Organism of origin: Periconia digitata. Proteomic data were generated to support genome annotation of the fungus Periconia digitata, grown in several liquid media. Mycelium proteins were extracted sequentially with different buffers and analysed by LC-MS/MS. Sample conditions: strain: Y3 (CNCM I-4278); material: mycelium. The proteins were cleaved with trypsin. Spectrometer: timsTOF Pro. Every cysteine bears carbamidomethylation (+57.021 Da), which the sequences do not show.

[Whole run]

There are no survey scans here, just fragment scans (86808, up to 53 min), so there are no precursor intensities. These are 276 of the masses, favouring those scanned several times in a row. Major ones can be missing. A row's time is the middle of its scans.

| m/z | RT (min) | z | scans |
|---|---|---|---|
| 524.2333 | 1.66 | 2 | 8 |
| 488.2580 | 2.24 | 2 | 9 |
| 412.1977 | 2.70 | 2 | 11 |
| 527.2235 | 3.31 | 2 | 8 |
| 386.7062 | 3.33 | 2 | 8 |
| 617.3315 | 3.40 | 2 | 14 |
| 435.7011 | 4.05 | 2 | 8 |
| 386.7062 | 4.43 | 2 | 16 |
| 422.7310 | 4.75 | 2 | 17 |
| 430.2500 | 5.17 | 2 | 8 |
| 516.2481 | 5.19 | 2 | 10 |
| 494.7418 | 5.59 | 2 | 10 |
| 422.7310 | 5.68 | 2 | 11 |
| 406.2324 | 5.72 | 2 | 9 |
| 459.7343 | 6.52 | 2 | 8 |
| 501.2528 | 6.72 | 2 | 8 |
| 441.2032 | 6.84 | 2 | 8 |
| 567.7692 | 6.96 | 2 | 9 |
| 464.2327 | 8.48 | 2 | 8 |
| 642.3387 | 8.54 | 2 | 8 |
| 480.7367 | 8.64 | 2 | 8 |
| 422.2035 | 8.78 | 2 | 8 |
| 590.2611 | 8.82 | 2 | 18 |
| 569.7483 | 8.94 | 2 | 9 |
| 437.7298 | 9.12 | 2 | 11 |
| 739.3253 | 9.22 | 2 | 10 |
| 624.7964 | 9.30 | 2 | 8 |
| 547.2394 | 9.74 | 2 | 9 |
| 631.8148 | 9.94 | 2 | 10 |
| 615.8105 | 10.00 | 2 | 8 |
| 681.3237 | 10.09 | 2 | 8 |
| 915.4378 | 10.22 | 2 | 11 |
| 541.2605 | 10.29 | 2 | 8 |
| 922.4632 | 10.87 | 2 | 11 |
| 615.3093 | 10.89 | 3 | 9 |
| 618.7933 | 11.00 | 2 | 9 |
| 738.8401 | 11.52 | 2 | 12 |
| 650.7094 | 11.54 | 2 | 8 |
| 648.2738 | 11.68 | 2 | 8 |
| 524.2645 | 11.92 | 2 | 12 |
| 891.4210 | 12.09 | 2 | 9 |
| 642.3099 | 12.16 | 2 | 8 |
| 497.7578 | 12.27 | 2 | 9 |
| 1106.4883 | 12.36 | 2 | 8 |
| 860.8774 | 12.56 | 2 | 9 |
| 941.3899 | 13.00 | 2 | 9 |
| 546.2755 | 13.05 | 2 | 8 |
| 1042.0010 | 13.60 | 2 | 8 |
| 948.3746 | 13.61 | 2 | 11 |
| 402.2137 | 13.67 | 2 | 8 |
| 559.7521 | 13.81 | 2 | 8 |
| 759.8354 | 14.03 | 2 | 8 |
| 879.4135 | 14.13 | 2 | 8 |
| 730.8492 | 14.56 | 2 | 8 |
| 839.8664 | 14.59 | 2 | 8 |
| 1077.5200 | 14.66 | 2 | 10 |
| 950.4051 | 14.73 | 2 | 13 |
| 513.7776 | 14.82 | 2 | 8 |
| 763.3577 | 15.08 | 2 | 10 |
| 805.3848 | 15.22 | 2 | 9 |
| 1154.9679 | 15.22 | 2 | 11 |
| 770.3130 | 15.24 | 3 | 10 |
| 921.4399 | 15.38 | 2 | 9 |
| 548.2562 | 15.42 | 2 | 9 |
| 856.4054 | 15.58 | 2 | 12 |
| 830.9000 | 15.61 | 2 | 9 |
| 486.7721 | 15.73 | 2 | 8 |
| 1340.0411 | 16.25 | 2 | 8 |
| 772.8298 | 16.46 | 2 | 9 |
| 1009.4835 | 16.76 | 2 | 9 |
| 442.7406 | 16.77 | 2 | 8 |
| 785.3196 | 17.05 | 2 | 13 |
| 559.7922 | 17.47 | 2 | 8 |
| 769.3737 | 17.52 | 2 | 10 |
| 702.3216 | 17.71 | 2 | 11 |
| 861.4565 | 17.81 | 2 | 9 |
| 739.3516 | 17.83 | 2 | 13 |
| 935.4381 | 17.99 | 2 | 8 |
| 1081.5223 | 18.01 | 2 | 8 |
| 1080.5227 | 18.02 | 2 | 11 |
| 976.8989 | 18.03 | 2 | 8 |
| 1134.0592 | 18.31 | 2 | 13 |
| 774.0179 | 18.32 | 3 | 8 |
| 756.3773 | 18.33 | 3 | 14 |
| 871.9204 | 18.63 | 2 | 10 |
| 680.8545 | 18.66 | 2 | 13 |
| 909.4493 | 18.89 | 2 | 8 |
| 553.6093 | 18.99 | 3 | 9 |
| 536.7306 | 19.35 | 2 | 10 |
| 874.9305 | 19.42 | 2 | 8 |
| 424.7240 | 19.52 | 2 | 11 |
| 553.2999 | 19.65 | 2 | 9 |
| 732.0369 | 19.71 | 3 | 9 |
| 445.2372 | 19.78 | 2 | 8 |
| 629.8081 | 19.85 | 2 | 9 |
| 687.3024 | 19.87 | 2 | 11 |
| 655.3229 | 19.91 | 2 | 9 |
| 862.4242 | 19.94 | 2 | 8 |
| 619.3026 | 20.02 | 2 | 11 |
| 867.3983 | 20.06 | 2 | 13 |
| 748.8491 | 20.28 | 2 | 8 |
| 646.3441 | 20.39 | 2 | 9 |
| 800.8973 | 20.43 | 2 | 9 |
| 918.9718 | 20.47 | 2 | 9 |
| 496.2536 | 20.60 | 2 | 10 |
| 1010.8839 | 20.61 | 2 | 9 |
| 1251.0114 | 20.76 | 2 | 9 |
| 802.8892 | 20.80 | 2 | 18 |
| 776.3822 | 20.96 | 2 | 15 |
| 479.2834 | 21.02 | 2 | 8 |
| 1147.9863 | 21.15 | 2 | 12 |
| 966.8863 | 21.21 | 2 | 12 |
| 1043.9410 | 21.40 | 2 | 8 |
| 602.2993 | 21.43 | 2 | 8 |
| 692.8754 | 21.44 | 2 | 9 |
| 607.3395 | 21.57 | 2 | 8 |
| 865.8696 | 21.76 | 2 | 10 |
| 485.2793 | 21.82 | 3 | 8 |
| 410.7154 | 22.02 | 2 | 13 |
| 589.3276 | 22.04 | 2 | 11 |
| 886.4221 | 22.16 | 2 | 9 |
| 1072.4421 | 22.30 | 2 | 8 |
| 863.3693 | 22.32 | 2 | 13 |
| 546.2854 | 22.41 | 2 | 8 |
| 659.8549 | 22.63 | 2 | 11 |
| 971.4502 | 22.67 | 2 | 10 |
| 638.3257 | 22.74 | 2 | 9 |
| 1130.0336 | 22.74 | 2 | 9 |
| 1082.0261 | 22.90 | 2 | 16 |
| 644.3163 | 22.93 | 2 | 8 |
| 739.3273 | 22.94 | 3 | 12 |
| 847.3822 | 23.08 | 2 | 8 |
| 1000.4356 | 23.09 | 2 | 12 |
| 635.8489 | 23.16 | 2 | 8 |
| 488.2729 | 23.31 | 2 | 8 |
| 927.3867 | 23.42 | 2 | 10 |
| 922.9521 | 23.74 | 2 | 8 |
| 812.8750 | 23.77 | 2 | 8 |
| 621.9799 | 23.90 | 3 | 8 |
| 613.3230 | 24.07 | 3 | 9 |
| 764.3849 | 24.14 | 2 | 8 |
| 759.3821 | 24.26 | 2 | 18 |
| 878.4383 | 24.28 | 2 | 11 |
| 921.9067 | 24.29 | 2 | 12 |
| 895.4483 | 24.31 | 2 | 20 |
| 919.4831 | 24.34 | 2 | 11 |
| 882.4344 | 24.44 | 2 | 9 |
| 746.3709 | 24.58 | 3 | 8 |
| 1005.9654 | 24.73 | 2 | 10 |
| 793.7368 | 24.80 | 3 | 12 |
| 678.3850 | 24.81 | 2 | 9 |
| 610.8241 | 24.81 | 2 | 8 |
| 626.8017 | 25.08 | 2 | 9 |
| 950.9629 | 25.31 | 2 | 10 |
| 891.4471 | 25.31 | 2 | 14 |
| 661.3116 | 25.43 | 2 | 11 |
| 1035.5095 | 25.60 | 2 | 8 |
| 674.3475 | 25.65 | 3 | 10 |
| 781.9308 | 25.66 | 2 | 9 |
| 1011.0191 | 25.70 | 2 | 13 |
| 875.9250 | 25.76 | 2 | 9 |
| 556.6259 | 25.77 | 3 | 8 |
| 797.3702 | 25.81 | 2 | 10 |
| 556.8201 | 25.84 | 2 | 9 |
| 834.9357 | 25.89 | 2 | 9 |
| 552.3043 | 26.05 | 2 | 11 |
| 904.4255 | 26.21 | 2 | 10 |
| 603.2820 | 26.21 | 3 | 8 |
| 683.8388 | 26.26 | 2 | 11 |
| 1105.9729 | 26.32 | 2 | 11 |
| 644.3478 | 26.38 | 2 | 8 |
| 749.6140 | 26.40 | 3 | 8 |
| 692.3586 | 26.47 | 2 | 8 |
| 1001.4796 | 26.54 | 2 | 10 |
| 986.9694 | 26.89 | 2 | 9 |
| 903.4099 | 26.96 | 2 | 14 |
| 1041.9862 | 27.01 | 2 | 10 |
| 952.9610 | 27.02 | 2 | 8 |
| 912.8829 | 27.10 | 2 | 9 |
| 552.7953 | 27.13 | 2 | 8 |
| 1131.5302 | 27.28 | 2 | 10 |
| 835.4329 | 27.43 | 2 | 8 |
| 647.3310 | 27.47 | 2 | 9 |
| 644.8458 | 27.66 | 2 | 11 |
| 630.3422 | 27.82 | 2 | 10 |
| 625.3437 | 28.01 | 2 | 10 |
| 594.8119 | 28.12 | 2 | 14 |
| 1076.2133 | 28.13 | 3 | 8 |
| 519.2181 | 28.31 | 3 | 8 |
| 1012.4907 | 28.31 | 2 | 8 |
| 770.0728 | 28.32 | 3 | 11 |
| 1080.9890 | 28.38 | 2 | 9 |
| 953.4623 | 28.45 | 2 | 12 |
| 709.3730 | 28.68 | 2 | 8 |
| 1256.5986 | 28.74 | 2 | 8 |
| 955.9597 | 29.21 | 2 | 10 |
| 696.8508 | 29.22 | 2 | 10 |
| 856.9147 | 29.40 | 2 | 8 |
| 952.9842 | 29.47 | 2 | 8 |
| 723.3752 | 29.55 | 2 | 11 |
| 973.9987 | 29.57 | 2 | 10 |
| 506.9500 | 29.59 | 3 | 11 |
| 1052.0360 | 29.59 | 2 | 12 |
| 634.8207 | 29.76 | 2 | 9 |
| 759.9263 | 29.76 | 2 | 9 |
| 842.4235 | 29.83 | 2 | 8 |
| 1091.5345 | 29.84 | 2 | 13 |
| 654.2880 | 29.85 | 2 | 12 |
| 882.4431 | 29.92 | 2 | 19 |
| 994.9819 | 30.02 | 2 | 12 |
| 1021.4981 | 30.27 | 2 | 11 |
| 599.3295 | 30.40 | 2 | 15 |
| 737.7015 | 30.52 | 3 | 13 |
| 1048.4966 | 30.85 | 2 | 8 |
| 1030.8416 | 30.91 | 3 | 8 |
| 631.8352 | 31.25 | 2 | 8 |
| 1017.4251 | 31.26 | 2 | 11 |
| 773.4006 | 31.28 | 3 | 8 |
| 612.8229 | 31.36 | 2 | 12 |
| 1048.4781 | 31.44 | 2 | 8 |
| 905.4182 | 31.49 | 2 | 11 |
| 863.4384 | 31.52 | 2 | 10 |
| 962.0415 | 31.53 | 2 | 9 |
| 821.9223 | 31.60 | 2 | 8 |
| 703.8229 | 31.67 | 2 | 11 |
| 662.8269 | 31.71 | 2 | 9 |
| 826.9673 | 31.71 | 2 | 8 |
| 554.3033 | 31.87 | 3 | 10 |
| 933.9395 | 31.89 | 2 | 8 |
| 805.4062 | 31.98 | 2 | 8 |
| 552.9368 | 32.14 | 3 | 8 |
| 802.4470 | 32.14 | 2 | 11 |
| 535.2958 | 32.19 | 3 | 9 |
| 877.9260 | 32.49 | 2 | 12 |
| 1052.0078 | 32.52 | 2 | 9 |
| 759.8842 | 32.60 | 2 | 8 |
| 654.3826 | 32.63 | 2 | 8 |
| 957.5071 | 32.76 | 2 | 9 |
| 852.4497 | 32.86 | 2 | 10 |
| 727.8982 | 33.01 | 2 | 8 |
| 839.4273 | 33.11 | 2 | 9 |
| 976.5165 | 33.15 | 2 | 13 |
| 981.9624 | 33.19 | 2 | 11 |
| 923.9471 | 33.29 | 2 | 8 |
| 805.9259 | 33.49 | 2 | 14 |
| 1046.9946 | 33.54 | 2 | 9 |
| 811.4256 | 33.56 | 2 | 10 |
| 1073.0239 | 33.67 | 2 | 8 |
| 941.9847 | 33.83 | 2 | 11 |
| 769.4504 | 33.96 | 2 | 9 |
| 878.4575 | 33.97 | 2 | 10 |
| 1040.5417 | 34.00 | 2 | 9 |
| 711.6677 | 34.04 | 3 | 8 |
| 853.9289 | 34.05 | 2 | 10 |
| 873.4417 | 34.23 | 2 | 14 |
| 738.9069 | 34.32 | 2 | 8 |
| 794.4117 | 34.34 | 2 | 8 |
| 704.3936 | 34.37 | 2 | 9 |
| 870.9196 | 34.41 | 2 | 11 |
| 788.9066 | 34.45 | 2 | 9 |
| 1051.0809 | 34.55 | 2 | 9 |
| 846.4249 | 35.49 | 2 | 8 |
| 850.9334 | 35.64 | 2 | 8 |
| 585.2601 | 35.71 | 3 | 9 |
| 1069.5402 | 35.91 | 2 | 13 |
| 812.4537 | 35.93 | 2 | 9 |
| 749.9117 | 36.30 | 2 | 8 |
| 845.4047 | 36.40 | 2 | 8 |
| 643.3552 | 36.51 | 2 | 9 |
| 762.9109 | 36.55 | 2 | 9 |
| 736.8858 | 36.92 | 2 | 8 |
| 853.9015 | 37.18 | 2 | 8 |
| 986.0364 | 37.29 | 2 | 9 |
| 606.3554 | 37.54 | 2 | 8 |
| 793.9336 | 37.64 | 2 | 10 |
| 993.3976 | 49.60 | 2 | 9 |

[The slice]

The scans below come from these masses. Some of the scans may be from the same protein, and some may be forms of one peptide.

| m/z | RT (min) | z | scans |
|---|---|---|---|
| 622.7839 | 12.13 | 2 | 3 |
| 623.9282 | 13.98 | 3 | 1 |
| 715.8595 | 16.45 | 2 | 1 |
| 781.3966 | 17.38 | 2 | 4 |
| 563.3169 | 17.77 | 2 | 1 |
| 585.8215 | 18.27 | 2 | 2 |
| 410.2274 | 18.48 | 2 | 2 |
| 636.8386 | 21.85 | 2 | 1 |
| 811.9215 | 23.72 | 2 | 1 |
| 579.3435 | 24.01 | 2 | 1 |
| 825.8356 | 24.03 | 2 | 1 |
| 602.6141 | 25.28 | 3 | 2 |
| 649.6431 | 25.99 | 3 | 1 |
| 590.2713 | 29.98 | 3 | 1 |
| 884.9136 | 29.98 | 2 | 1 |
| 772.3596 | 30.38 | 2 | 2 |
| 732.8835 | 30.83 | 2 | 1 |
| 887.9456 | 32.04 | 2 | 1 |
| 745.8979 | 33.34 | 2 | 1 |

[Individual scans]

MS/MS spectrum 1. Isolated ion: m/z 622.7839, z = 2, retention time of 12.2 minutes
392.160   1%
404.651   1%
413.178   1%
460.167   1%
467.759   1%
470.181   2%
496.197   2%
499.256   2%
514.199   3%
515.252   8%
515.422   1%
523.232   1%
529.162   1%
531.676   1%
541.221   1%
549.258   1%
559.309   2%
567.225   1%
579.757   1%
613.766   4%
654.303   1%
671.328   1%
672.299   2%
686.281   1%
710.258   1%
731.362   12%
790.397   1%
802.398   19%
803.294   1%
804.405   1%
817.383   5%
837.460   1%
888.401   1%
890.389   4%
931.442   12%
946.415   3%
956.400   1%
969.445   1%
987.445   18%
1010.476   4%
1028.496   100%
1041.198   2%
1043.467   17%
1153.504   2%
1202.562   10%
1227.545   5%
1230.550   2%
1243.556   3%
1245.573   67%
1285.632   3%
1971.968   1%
Possible identities:
- SEPEAGDEAAIR, 90%
Source protein: Uncharacterized protein (PDIGIT_LOCUS15464, A0A9W4XS50)
Peaks accounted for:
ion	m/z
y10	1028.496
y8	802.398
y7	731.362
y9	931.442
y10-H2O	1010.476
y5	559.309
b5-H2O	496.197
PEAGD internal	470.181

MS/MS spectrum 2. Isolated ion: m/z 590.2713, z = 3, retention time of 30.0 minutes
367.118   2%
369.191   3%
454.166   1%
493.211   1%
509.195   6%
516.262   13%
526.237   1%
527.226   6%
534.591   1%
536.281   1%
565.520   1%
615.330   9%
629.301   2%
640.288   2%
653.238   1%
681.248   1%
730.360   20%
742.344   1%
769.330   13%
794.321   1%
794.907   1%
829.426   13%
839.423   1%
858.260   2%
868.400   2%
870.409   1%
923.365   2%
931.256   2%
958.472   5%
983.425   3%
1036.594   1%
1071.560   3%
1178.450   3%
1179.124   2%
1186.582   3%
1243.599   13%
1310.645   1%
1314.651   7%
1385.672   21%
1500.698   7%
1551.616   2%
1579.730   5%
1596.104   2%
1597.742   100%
Possible identities:
- GNPDAAGDLEVDVFGHR, 99%
Source protein: Dihydroorotate dehydrogenase (quinone), mitochondrial (PDIGIT_LOCUS10199, A0A9W4ULJ8)
Peaks accounted for:
ion	m/z
y15	1597.742
y13	1385.672
y6	730.360
y4	516.262
y11	1243.599
y7	829.426
y5	615.330
y12	1314.651
y14	1500.698
b6-NH3	509.195
y8	958.472
y15-H2O	1579.730
y9	1071.560
y10	1186.582
y3	369.191
b10-NH3	923.365
b4-NH3	367.118
y9(2+)	536.281
b9-NH3	794.321
b8-NH3	681.248
y14-NH3(2+)	742.344

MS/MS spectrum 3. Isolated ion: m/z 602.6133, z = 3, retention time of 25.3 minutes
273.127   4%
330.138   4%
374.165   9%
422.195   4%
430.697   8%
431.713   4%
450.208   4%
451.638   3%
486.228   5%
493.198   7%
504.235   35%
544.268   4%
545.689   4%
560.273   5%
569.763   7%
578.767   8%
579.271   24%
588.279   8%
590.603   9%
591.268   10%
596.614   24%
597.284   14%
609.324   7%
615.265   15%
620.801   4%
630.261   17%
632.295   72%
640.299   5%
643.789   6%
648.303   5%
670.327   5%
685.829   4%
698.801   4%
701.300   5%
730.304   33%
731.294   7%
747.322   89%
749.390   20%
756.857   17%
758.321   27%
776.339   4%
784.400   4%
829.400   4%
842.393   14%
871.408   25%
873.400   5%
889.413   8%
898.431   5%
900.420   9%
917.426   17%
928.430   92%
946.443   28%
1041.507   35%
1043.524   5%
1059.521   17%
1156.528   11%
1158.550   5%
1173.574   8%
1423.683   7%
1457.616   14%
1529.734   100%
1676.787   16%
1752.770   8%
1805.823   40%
Possible identities:
- EFAYHAGLGLDQEAER, 99%
Source protein: Dihydroorotate dehydrogenase (quinone), mitochondrial (PDIGIT_LOCUS10199, A0A9W4ULJ8)
Peaks accounted for:
ion	m/z
y14	1529.734
b9-H2O	928.430
y6	747.322
y5	632.295
parent	1805.823
y4	504.235
b10-H2O	1041.507
y6-NH3	730.304
b9	946.443
b7-H2O	758.321
b8-H2O	871.408
parent-H2O(3+)	596.614
y8	917.426
b10	1059.521
b5-H2O	630.261
y14-NH3(2+)	756.857
y15	1676.787
y5-NH3	615.265
y7-H2O	842.393
b11-H2O	1156.528
y6(2+)	374.165
b8	889.413
b11-H2O(2+)	578.767
b4-H2O	493.198
b6-H2O	701.300
y4-H2O	486.228
y10(2+)	544.268
b3-H2O	330.138
b7	776.339
y7-NH3(2+)	422.195
y8-H2O(2+)	450.208

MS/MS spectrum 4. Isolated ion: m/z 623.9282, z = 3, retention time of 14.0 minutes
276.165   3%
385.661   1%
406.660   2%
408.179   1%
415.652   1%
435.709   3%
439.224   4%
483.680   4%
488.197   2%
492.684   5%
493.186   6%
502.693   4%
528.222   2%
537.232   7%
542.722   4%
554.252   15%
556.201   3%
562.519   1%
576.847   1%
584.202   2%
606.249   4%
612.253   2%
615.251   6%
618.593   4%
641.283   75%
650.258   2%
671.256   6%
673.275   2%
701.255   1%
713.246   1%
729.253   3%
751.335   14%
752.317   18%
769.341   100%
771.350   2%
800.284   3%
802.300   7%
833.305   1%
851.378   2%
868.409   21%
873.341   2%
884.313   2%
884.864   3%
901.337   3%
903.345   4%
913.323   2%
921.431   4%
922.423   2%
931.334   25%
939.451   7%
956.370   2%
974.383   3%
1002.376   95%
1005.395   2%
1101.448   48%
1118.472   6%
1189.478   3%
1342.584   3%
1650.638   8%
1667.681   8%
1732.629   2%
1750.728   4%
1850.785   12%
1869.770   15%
Possible identities:
- TTSEHDMEAVQSDYTR, 99%
Source protein: Dihydroorotate dehydrogenase (quinone), mitochondrial (PDIGIT_LOCUS10199, A0A9W4ULJ8)
Peaks accounted for:
ion	m/z
y6	769.341
b9	1002.376
y5	641.283
b10	1101.448
b8	931.334
y7	868.409
y6-NH3	752.317
parent	1869.770
y4	554.252
y6-H2O	751.335
y14-NH3	1650.638
y14	1667.681
b7	802.300
y4-NH3	537.232
y8	939.451
b6	671.256
b11(2+)	615.251
b9-H2O(2+)	492.684
b11-H2O(2+)	606.249
y3	439.224
a8	903.345
y15-H2O	1750.728
y8-H2O	921.431
y15(2+)	884.864
a9	974.383
y2	276.165
y7-NH3	851.378
y8-NH3	922.423
b8-H2O	913.323
b12-NH3(2+)	650.258

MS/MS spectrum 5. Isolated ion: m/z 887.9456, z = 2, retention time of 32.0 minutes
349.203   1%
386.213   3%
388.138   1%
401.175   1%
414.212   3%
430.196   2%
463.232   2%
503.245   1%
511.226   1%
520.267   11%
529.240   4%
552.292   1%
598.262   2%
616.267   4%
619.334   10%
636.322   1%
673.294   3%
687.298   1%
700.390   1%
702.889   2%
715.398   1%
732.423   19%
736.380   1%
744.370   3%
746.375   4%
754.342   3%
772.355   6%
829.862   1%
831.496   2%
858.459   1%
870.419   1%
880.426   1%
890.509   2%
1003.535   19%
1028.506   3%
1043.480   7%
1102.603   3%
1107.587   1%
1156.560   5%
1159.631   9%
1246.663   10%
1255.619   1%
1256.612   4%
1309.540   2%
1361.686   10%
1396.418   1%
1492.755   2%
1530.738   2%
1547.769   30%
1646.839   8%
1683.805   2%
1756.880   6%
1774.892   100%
Possible identities:
- GAVWDSGVDGVIVGNTTK, 99%
Source protein: Dihydroorotate dehydrogenase (quinone), mitochondrial (PDIGIT_LOCUS10199, A0A9W4ULJ8)
Peaks accounted for:
ion	m/z
parent	1774.892
y15	1547.769
y10	1003.535
y7	732.423
y5	520.267
y13	1246.663
y6	619.334
y14	1361.686
y12	1159.631
y16	1646.839
b11	1043.480
b8	772.355
b12	1156.560
b6	616.267
b5	529.240
a8	744.370
b4	414.212
b7	673.294
b8-H2O	754.342
y11	1102.603
b6-H2O	598.262
y15-NH3	1530.738
y8	831.496
y5-NH3	503.245
y3	349.203
y7-NH3	715.398
b5-H2O	511.226
b13	1255.619

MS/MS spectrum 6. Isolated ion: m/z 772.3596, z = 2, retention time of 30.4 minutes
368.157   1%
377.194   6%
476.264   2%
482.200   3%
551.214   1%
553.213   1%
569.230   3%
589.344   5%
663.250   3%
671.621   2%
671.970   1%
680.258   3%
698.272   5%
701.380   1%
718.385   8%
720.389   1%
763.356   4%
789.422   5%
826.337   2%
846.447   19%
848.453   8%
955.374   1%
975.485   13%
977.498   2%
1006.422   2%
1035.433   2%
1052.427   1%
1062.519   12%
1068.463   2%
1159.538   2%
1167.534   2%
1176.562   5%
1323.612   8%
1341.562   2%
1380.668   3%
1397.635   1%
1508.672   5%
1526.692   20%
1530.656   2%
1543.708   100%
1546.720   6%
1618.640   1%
Possible identities:
- YGFNSEGAELVAMR, 99%
Source protein: Dihydroorotate dehydrogenase (quinone), mitochondrial (PDIGIT_LOCUS10199, A0A9W4ULJ8)
Peaks accounted for:
ion	m/z
parent	1543.708
y8	846.447
y9	975.485
y10	1062.519
y12	1323.612
y6	718.385
y3	377.194
y5	589.344
b6	698.272
y11	1176.562
y7	789.422
parent-H2O(2+)	763.356
b4	482.200
y13	1380.668
b6-H2O	680.258
b5	569.230
b11	1167.534
y11-NH3	1159.538
y4	476.264
b10	1068.463
b8	826.337
b5-H2O	551.214
b9	955.374
b3	368.157

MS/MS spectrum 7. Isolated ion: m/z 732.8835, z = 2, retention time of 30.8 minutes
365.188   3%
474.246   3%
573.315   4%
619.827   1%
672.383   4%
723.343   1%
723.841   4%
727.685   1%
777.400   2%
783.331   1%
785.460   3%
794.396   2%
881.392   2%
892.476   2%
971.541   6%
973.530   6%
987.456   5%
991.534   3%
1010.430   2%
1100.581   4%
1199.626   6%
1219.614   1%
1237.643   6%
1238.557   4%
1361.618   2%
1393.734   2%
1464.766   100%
Possible identities:
- AGVHEWLVVPAMR, 99%
Source protein: Dihydroorotate dehydrogenase (quinone), mitochondrial (PDIGIT_LOCUS10199, A0A9W4ULJ8)
Peaks accounted for:
ion	m/z
parent	1464.766
y8	971.541
b9-H2O	973.530
y10	1237.643
y5	573.315
y6	672.383
y9	1100.581
y4	474.246
y7	785.460
b9	991.534
b4	365.188
y12	1393.734

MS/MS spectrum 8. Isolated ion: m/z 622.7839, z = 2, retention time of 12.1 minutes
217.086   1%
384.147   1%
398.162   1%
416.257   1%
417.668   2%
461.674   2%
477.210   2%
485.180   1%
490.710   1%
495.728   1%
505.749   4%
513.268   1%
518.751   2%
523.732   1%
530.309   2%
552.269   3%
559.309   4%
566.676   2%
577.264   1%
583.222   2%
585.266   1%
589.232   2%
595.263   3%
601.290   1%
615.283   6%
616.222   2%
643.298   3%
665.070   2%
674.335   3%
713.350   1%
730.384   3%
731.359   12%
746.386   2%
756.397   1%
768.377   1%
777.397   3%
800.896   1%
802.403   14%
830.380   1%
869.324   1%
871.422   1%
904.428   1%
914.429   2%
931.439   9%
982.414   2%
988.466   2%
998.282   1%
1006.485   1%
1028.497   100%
The same precursor as scan 1 and at about the same time. Shared peaks include that scan's y5, y7, y8, y9 and y10.
Possible identities:
- SEPEAGDEAAIR, 99%
Source protein: Uncharacterized protein (PDIGIT_LOCUS15464, A0A9W4XS50)
Peaks accounted for:
ion	m/z
y10	1028.497
y8	802.403
y7	731.359
y9	931.439
y5	559.309
y10-H2O(2+)	505.749
y6	674.335
y9-NH3	914.429
y7-H2O	713.350
b2	217.086

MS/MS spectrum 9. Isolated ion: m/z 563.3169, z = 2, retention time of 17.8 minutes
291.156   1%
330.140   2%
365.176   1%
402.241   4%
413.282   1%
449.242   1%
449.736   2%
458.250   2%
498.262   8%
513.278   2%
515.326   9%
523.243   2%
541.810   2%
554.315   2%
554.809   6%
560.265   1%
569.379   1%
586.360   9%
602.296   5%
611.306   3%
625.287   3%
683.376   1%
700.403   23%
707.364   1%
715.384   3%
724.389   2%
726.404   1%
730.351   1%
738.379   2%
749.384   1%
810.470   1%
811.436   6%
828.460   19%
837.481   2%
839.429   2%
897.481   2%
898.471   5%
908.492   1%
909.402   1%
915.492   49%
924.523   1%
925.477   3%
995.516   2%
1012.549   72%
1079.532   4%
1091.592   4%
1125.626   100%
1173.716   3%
Possible identities:
- LPSQNALINR, 99%
Source protein: Dihydroorotate dehydrogenase (quinone), mitochondrial (PDIGIT_LOCUS10199, A0A9W4ULJ8)
Peaks accounted for:
ion	m/z
parent	1125.626
y9	1012.549
y8	915.492
y6	700.403
y7	828.460
y4	515.326
y5	586.360
y9-NH3(2+)	498.262
y7-NH3	811.436
parent-NH3(2+)	554.809
y8-NH3	898.471
y3	402.241
b6	611.306
b7	724.389
y8-H2O	897.481
y8(2+)	458.250
y9-NH3	995.516
SQN internal	330.140
y8-NH3(2+)	449.736
b8	837.481
parent-H2O(2+)	554.315
b5-NH3	523.243
b7-NH3	707.364
y8-H2O(2+)	449.242
y6-NH3	683.376

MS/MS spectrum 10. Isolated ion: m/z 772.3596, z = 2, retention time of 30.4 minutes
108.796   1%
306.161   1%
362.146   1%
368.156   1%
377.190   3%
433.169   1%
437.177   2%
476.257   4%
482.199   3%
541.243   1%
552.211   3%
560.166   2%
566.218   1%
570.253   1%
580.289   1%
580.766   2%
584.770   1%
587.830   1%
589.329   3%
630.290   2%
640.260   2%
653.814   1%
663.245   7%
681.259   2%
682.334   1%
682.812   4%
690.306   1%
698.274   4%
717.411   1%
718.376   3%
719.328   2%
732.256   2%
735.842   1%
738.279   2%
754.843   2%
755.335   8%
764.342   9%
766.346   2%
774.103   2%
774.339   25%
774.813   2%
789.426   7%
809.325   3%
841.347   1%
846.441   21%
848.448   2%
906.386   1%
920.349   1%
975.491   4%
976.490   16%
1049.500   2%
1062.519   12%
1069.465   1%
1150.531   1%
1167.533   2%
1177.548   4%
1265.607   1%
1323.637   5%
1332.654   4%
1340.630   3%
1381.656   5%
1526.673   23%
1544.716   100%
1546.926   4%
Same precursor as scan 6 and at about the same time. The peaks in common include that scan's y3, y4, y6, y7, y8, y9, y10 and y12.
Possible identities:
- YGFNSEGAELVAMR, 99%
Source protein: Dihydroorotate dehydrogenase (quinone), mitochondrial (PDIGIT_LOCUS10199, A0A9W4ULJ8)
Peaks accounted for:
ion	m/z
y8	846.441
y10	1062.519
y7	789.426
y12	1323.637
y4	476.257
b6	698.274
y9	975.491
b8-NH3	809.325
y3	377.190
b4	482.199
y6	718.376
b5-NH3	552.211
b7-NH3	738.279
b11	1167.533
b6-NH3	681.259
y12-NH3(2+)	653.814
b3	368.156
y2	306.161

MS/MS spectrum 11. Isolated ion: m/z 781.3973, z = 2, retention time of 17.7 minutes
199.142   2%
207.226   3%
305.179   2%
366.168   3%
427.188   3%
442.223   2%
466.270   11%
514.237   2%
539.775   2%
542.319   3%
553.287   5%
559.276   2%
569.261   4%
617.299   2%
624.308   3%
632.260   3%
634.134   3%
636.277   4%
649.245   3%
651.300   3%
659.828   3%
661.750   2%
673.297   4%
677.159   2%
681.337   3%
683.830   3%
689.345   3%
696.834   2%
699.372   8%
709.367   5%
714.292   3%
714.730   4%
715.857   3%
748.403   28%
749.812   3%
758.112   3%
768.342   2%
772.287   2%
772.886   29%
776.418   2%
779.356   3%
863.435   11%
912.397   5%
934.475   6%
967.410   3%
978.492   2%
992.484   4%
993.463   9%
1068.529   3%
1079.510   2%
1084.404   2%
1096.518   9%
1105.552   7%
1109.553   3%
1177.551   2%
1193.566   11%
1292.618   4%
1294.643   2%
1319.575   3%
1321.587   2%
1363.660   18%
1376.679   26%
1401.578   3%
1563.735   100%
Possible identities:
- VVAVDGSASAVATEGTK, 99%
Source protein: Uncharacterized protein (PDIGIT_LOCUS10866, A0A9W4UMU4)
Peaks accounted for:
ion	m/z
parent-NH3(2+)	772.886
y15	1363.660
b5-H2O	466.270
y13	1193.566
y9	863.435
b8	699.372
y10	934.475
y14	1292.618
y12(2+)	539.775
y3	305.179
y8	776.418
b2	199.142

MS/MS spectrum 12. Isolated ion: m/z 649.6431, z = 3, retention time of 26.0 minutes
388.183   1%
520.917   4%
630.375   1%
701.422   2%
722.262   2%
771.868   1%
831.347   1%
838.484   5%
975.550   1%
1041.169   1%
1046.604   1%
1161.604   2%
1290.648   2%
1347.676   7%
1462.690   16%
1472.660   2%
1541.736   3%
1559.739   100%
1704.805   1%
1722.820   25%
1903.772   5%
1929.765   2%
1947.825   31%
Possible identities:
- [Gln->pyro-Glu]-QIYPDGEDAHHAGTAILR, 99%
Source protein: Dihydroorotate dehydrogenase (quinone), mitochondrial (PDIGIT_LOCUS10199, A0A9W4ULJ8)
Peaks accounted for:
ion	m/z
y15	1559.739
y16	1722.820
y14	1462.690
y13	1347.676
y8	838.484
y15-H2O	1541.736
y11	1161.604
y12	1290.648
y7	701.422
y9	975.550
y15-NH3(2+)	771.868
b3	388.183
y16-H2O	1704.805
y10	1046.604

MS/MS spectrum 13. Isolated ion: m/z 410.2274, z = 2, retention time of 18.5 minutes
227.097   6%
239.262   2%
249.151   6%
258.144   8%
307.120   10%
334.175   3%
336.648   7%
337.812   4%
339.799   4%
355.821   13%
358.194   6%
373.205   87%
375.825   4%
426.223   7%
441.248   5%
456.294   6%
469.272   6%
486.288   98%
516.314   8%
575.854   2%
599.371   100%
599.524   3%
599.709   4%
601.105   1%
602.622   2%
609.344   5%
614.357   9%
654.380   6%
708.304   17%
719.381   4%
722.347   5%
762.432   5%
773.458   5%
Possible identities:
- GYLLPEK, 99%
Source protein: Dihydroorotate dehydrogenase (quinone), mitochondrial (PDIGIT_LOCUS10199, A0A9W4ULJ8)
Peaks accounted for:
ion	m/z
y5	599.371
y4	486.288
y3	373.205
y2-H2O	258.144
y6	762.432
b3	334.175

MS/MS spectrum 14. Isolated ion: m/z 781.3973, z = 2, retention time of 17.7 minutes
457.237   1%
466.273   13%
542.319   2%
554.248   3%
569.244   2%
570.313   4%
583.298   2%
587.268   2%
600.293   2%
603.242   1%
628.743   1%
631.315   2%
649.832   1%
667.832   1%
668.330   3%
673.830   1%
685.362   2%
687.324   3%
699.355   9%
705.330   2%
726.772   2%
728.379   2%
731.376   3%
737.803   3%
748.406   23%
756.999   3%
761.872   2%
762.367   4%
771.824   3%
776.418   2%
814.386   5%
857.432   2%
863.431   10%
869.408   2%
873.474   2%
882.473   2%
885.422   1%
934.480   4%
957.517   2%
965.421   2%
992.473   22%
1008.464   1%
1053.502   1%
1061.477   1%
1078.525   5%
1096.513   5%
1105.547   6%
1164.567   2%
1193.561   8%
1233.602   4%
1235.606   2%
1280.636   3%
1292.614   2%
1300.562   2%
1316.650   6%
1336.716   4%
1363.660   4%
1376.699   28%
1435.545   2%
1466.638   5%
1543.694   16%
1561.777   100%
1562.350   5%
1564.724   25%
The same precursor as scan 11 and at about the same time. Shared peaks include that scan's y8, y9, y10, y13, y14 and y15.
Possible identities:
- VVAVDGSASAVATEGTK, 99%
Source protein: Uncharacterized protein (PDIGIT_LOCUS10866, A0A9W4UMU4)
Peaks accounted for:
ion	m/z
b5-H2O	466.273
y9	863.431
b8	699.355
y13	1193.561
y12	1078.525
y10	934.480
y15	1363.660
b10	857.432
y8	776.418
y14	1292.614
y15-NH3(2+)	673.830

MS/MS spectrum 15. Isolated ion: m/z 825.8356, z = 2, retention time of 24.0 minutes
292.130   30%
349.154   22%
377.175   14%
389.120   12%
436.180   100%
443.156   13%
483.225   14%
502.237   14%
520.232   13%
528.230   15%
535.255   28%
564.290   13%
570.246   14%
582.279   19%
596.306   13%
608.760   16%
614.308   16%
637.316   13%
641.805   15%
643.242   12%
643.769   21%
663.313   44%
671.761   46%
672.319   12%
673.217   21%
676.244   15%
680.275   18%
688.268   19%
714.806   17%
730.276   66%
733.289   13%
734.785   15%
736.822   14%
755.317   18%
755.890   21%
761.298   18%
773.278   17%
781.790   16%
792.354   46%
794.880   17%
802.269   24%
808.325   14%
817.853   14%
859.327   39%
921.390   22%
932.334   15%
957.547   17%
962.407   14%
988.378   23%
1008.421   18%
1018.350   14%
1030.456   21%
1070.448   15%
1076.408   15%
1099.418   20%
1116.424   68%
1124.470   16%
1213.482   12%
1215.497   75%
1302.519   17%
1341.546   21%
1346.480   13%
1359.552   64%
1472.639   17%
Possible identities:
- VSPDEDSEEQVSGIC, 99%
Source protein: Dihydroorotate dehydrogenase (quinone), mitochondrial (PDIGIT_LOCUS10199, A0A9W4ULJ8)
Peaks accounted for:
ion	m/z
y4	436.180
b11	1215.497
b10	1116.424
b7	730.276
b13	1359.552
y7	792.354
y6	663.313
b8	859.327
y2	292.130
y5	535.255
b9	988.378
y3	349.154
y8	921.390
b13-H2O	1341.546
b10-NH3	1099.418
y9	1008.421
b12	1302.519
b14	1472.639
b5	528.230

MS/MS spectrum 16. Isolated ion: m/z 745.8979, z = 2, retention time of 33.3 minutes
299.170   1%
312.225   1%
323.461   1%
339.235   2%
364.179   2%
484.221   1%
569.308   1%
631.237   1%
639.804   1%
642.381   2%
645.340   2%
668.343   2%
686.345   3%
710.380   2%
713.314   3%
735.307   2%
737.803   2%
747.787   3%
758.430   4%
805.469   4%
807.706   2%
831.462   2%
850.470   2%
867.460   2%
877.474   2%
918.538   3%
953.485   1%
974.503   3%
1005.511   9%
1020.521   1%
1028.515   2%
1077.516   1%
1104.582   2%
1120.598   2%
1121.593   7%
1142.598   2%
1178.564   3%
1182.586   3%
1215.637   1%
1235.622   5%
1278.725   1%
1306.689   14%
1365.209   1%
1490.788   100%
Possible identities:
- ALWDSIYRPLEK, 99%
Source protein: Uncharacterized protein (PDIGIT_LOCUS15464, A0A9W4XS50)
Peaks accounted for:
ion	m/z
parent	1490.788
y10	1306.689
b8	1005.511
y6	805.469
b6	686.345
y7	918.538
y11(2+)	710.380
b6-H2O	668.343
y9	1120.598
y5	642.381
y10-NH3(2+)	645.340
b10	1215.637

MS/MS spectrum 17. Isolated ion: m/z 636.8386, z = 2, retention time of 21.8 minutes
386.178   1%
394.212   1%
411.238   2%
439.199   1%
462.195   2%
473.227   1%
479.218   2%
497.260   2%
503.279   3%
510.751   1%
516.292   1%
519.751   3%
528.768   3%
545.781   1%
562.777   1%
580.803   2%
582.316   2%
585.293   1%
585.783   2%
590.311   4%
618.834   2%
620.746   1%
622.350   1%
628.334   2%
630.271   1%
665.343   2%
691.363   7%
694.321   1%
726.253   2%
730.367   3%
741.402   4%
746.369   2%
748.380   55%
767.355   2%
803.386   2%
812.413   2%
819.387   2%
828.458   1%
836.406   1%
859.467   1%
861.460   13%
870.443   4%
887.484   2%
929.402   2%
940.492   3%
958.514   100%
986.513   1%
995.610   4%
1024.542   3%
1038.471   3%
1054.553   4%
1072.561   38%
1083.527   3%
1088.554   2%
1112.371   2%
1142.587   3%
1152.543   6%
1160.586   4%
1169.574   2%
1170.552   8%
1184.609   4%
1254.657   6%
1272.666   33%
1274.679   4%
Possible identities:
- LSNPIGTSAGLDK, 99%
Source protein: Dihydroorotate dehydrogenase (quinone), mitochondrial (PDIGIT_LOCUS10199, A0A9W4ULJ8)
Peaks accounted for:
ion	m/z
y10	958.514
y8	748.380
y11	1072.561
parent	1272.666
y9	861.460
y7	691.363
y11-H2O	1054.553
y6	590.311
y8-H2O	730.367
y5	503.279
y10-H2O	940.492
b6	582.316
parent-NH3(2+)	628.334
b4-H2O	394.212

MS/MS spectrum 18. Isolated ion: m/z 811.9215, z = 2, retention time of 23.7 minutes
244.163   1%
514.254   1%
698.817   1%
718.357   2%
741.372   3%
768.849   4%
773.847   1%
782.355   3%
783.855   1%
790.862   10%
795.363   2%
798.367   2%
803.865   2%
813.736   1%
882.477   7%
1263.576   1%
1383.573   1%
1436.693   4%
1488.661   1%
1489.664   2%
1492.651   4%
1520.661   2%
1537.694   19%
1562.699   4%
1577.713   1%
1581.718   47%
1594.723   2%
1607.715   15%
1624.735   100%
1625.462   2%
Possible identities:
- VLDGEAGVPPGSLQAGR, 45%
Source protein: Dihydroorotate dehydrogenase (quinone), mitochondrial (PDIGIT_LOCUS10199, A0A9W4ULJ8), if the peptide is right
Peaks accounted for:
ion	m/z
y9	882.477
b8	741.372
b5	514.254

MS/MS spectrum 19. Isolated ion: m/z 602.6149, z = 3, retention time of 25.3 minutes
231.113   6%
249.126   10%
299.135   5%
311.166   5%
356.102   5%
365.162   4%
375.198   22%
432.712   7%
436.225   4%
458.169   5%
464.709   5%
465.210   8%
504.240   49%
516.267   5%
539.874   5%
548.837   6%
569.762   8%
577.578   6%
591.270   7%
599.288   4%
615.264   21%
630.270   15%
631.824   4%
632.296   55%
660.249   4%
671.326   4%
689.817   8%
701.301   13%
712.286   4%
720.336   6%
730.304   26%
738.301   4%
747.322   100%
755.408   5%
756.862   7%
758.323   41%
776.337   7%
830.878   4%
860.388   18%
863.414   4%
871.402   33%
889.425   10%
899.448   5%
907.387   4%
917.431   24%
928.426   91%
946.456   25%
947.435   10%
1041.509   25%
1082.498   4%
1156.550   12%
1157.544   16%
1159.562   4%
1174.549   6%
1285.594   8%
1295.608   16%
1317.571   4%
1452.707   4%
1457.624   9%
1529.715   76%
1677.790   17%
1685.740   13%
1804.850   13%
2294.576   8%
The same precursor as scan 3 and at about the same time. Recurring here: that scan's b7, b8, b9, y4, y5, y6, y8 and y14.
Possible identities:
- EFAYHAGLGLDQEAER, 99%
Source protein: Dihydroorotate dehydrogenase (quinone), mitochondrial (PDIGIT_LOCUS10199, A0A9W4ULJ8)
Peaks accounted for:
ion	m/z
y6	747.322
b9-H2O	928.426
y14	1529.715
y5	632.296
y4	504.240
b7-H2O	758.323
b8-H2O	871.402
y6-NH3	730.304
b9	946.456
b10-H2O	1041.509
y8	917.431
y3	375.198
y5-NH3	615.264
b11-H2O 13C	1157.544
y12	1295.608
b5-H2O	630.270
b6-H2O	701.301
b11-H2O	1156.550
a2	249.126
b8	889.425
b12-NH3	1285.594
b7	776.337
y14-NH3(2+)	756.862
b11	1174.549
y6-H2O(2+)	365.162

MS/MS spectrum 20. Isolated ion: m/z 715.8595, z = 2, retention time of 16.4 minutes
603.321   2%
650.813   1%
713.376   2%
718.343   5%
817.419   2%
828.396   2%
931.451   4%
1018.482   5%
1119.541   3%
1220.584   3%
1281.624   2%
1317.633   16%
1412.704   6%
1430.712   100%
Possible identities:
- LPTTSNVDSINNR, 99%
Source protein: Uncharacterized protein (PDIGIT_LOCUS15464, A0A9W4XS50)
Peaks accounted for:
ion	m/z
parent	1430.712
y12	1317.633
y9	1018.482
y6	718.343
y8	931.451
y11	1220.584
y10	1119.541
y5	603.321
y7	817.419
b7	713.376
b8	828.396
y12-NH3(2+)	650.813

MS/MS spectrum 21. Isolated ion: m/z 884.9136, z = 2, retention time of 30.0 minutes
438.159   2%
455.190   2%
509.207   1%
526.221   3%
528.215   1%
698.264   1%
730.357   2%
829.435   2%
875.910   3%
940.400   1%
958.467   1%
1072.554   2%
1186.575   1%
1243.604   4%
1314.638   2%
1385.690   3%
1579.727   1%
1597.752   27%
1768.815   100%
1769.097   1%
Same neutral mass as scan 2, in a different charge state and at about the same time. Shared peaks include scan 2's y6, y7, y8, y10, y11, y12, y13 and y15.
Possible identities:
- GNPDAAGDLEVDVFGHR, 99%
Source protein: Dihydroorotate dehydrogenase (quinone), mitochondrial (PDIGIT_LOCUS10199, A0A9W4ULJ8)
Peaks accounted for:
ion	m/z
parent	1768.815
y15	1597.752
y11	1243.604
parent-H2O(2+)	875.910
b6	526.221
y13	1385.690
b5-NH3	438.159
y12	1314.638
y6	730.357
y7	829.435
b5	455.190
y8	958.467
b8	698.264
b6-NH3	509.207
b10	940.400
y10	1186.575
y15-H2O	1579.727

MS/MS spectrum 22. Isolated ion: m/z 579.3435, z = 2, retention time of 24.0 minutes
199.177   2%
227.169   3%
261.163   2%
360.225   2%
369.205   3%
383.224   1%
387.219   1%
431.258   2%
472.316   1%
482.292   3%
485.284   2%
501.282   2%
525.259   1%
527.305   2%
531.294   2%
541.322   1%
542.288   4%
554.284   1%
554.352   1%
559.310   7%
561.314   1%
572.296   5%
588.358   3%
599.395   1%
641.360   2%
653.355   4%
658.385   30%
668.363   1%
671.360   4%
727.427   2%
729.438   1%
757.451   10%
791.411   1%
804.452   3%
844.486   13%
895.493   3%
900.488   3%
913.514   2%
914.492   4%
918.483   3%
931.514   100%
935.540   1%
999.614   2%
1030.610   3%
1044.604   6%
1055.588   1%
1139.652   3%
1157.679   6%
Possible identities:
- LLSSVVQAVNK, 99%
Source protein: Dihydroorotate dehydrogenase (quinone), mitochondrial (PDIGIT_LOCUS10199, A0A9W4ULJ8)
Peaks accounted for:
ion	m/z
y9	931.514
y6	658.385
y8	844.486
y7	757.451
y5	559.310
y10	1044.604
parent	1157.679
y9-NH3	914.492
y5-NH3	542.288
b5-H2O	482.292
y6-NH3	641.360
y4	431.258
a2	199.177
y3	360.225
b7	727.427
y9-H2O	913.514
b4-H2O	383.224
LSSV internal	387.219

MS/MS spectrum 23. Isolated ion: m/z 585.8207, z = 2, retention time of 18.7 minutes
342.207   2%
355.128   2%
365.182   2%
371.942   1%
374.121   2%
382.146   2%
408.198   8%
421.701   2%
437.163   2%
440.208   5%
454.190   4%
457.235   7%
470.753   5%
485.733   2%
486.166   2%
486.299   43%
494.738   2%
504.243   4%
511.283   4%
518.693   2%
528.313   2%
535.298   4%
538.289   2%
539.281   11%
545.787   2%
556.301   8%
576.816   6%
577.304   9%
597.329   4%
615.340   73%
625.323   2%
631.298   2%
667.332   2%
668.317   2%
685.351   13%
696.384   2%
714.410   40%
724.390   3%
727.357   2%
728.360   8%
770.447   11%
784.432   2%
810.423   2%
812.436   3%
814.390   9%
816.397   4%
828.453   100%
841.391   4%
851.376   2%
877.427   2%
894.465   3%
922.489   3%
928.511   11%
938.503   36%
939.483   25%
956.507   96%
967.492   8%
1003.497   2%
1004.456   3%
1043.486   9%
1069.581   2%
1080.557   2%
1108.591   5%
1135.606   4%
Possible identities:
- TLQNVEPLTR, 99%
Source protein: Dihydroorotate dehydrogenase (quinone), mitochondrial (PDIGIT_LOCUS10199, A0A9W4ULJ8)
Peaks accounted for:
ion	m/z
y7	828.453
y8	956.507
y5	615.340
y4	486.299
y6	714.410
y8-H2O	938.503
y8-NH3	939.483
b6	685.351
b5-NH3	539.281
parent-NH3(2+)	577.304
b5	556.301
b4	457.235
parent-H2O(2+)	576.816
b4-NH3	440.208
y9(2+)	535.298
y5-H2O	597.329
y9	1069.581
b5-H2O	538.289
a5	528.313
b6-NH3	668.317
b6-H2O	667.332
y6-H2O	696.384

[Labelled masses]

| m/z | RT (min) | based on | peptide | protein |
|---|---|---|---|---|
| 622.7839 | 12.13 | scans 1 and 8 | SEPEAGDEAAIR | Uncharacterized protein (A0A9W4XS50) |
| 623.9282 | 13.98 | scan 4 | TTSEHDMEAVQSDYTR | Dihydroorotate dehydrogenase (quinone), mitochondrial (A0A9W4ULJ8) |
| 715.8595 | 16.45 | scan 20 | LPTTSNVDSINNR | Uncharacterized protein (A0A9W4XS50) |
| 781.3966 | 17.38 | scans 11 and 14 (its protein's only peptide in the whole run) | VVAVDGSASAVATEGTK | Uncharacterized protein (A0A9W4UMU4) (rests on one peptide) |
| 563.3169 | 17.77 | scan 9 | LPSQNALINR | Dihydroorotate dehydrogenase (quinone), mitochondrial (A0A9W4ULJ8) |
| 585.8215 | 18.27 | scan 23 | TLQNVEPLTR | Dihydroorotate dehydrogenase (quinone), mitochondrial (A0A9W4ULJ8) |
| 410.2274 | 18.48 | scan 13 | GYLLPEK | Dihydroorotate dehydrogenase (quinone), mitochondrial (A0A9W4ULJ8) |
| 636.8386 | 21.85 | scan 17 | LSNPIGTSAGLDK | Dihydroorotate dehydrogenase (quinone), mitochondrial (A0A9W4ULJ8) |
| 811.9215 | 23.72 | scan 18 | VLDGEAGVPPGSLQAGR (only a guess) | Dihydroorotate dehydrogenase (quinone), mitochondrial (A0A9W4ULJ8), if the peptide is right |
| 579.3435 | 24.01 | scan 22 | LLSSVVQAVNK | Dihydroorotate dehydrogenase (quinone), mitochondrial (A0A9W4ULJ8) |
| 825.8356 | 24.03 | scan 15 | VSPDEDSEEQVSGIC | Dihydroorotate dehydrogenase (quinone), mitochondrial (A0A9W4ULJ8) |
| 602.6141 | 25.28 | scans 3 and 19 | EFAYHAGLGLDQEAER | Dihydroorotate dehydrogenase (quinone), mitochondrial (A0A9W4ULJ8) |
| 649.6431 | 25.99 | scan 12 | [Gln->pyro-Glu]-QIYPDGEDAHHAGTAILR | Dihydroorotate dehydrogenase (quinone), mitochondrial (A0A9W4ULJ8) |
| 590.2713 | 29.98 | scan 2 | GNPDAAGDLEVDVFGHR | Dihydroorotate dehydrogenase (quinone), mitochondrial (A0A9W4ULJ8) |
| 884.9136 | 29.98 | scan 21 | GNPDAAGDLEVDVFGHR | Dihydroorotate dehydrogenase (quinone), mitochondrial (A0A9W4ULJ8) |
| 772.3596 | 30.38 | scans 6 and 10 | YGFNSEGAELVAMR | Dihydroorotate dehydrogenase (quinone), mitochondrial (A0A9W4ULJ8) |
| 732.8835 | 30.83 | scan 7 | AGVHEWLVVPAMR | Dihydroorotate dehydrogenase (quinone), mitochondrial (A0A9W4ULJ8) |
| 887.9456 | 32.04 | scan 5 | GAVWDSGVDGVIVGNTTK | Dihydroorotate dehydrogenase (quinone), mitochondrial (A0A9W4ULJ8) |
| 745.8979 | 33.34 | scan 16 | ALWDSIYRPLEK | Uncharacterized protein (A0A9W4XS50) |

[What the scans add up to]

- Scans 1, 8, 16 and 20: 3 peptides of Uncharacterized protein (PDIGIT_LOCUS15464, A0A9W4XS50). These scans cover residues 131-143, 146-157 and 235-246 of its 283 residues.
- Scans 2, 3, 4, 5, 6, 7, 9, 10, 12, 13, 15, 17, 19, 21, 22 and 23: 13 peptides of Dihydroorotate dehydrogenase (quinone), mitochondrial (PDIGIT_LOCUS10199, A0A9W4ULJ8). These scans cover residues 78-108, 121-150, 187-210, 217-232, 261-276, 302-322, 335-367 and 376-382 of its 560 residues. Scan 18 may belong here too.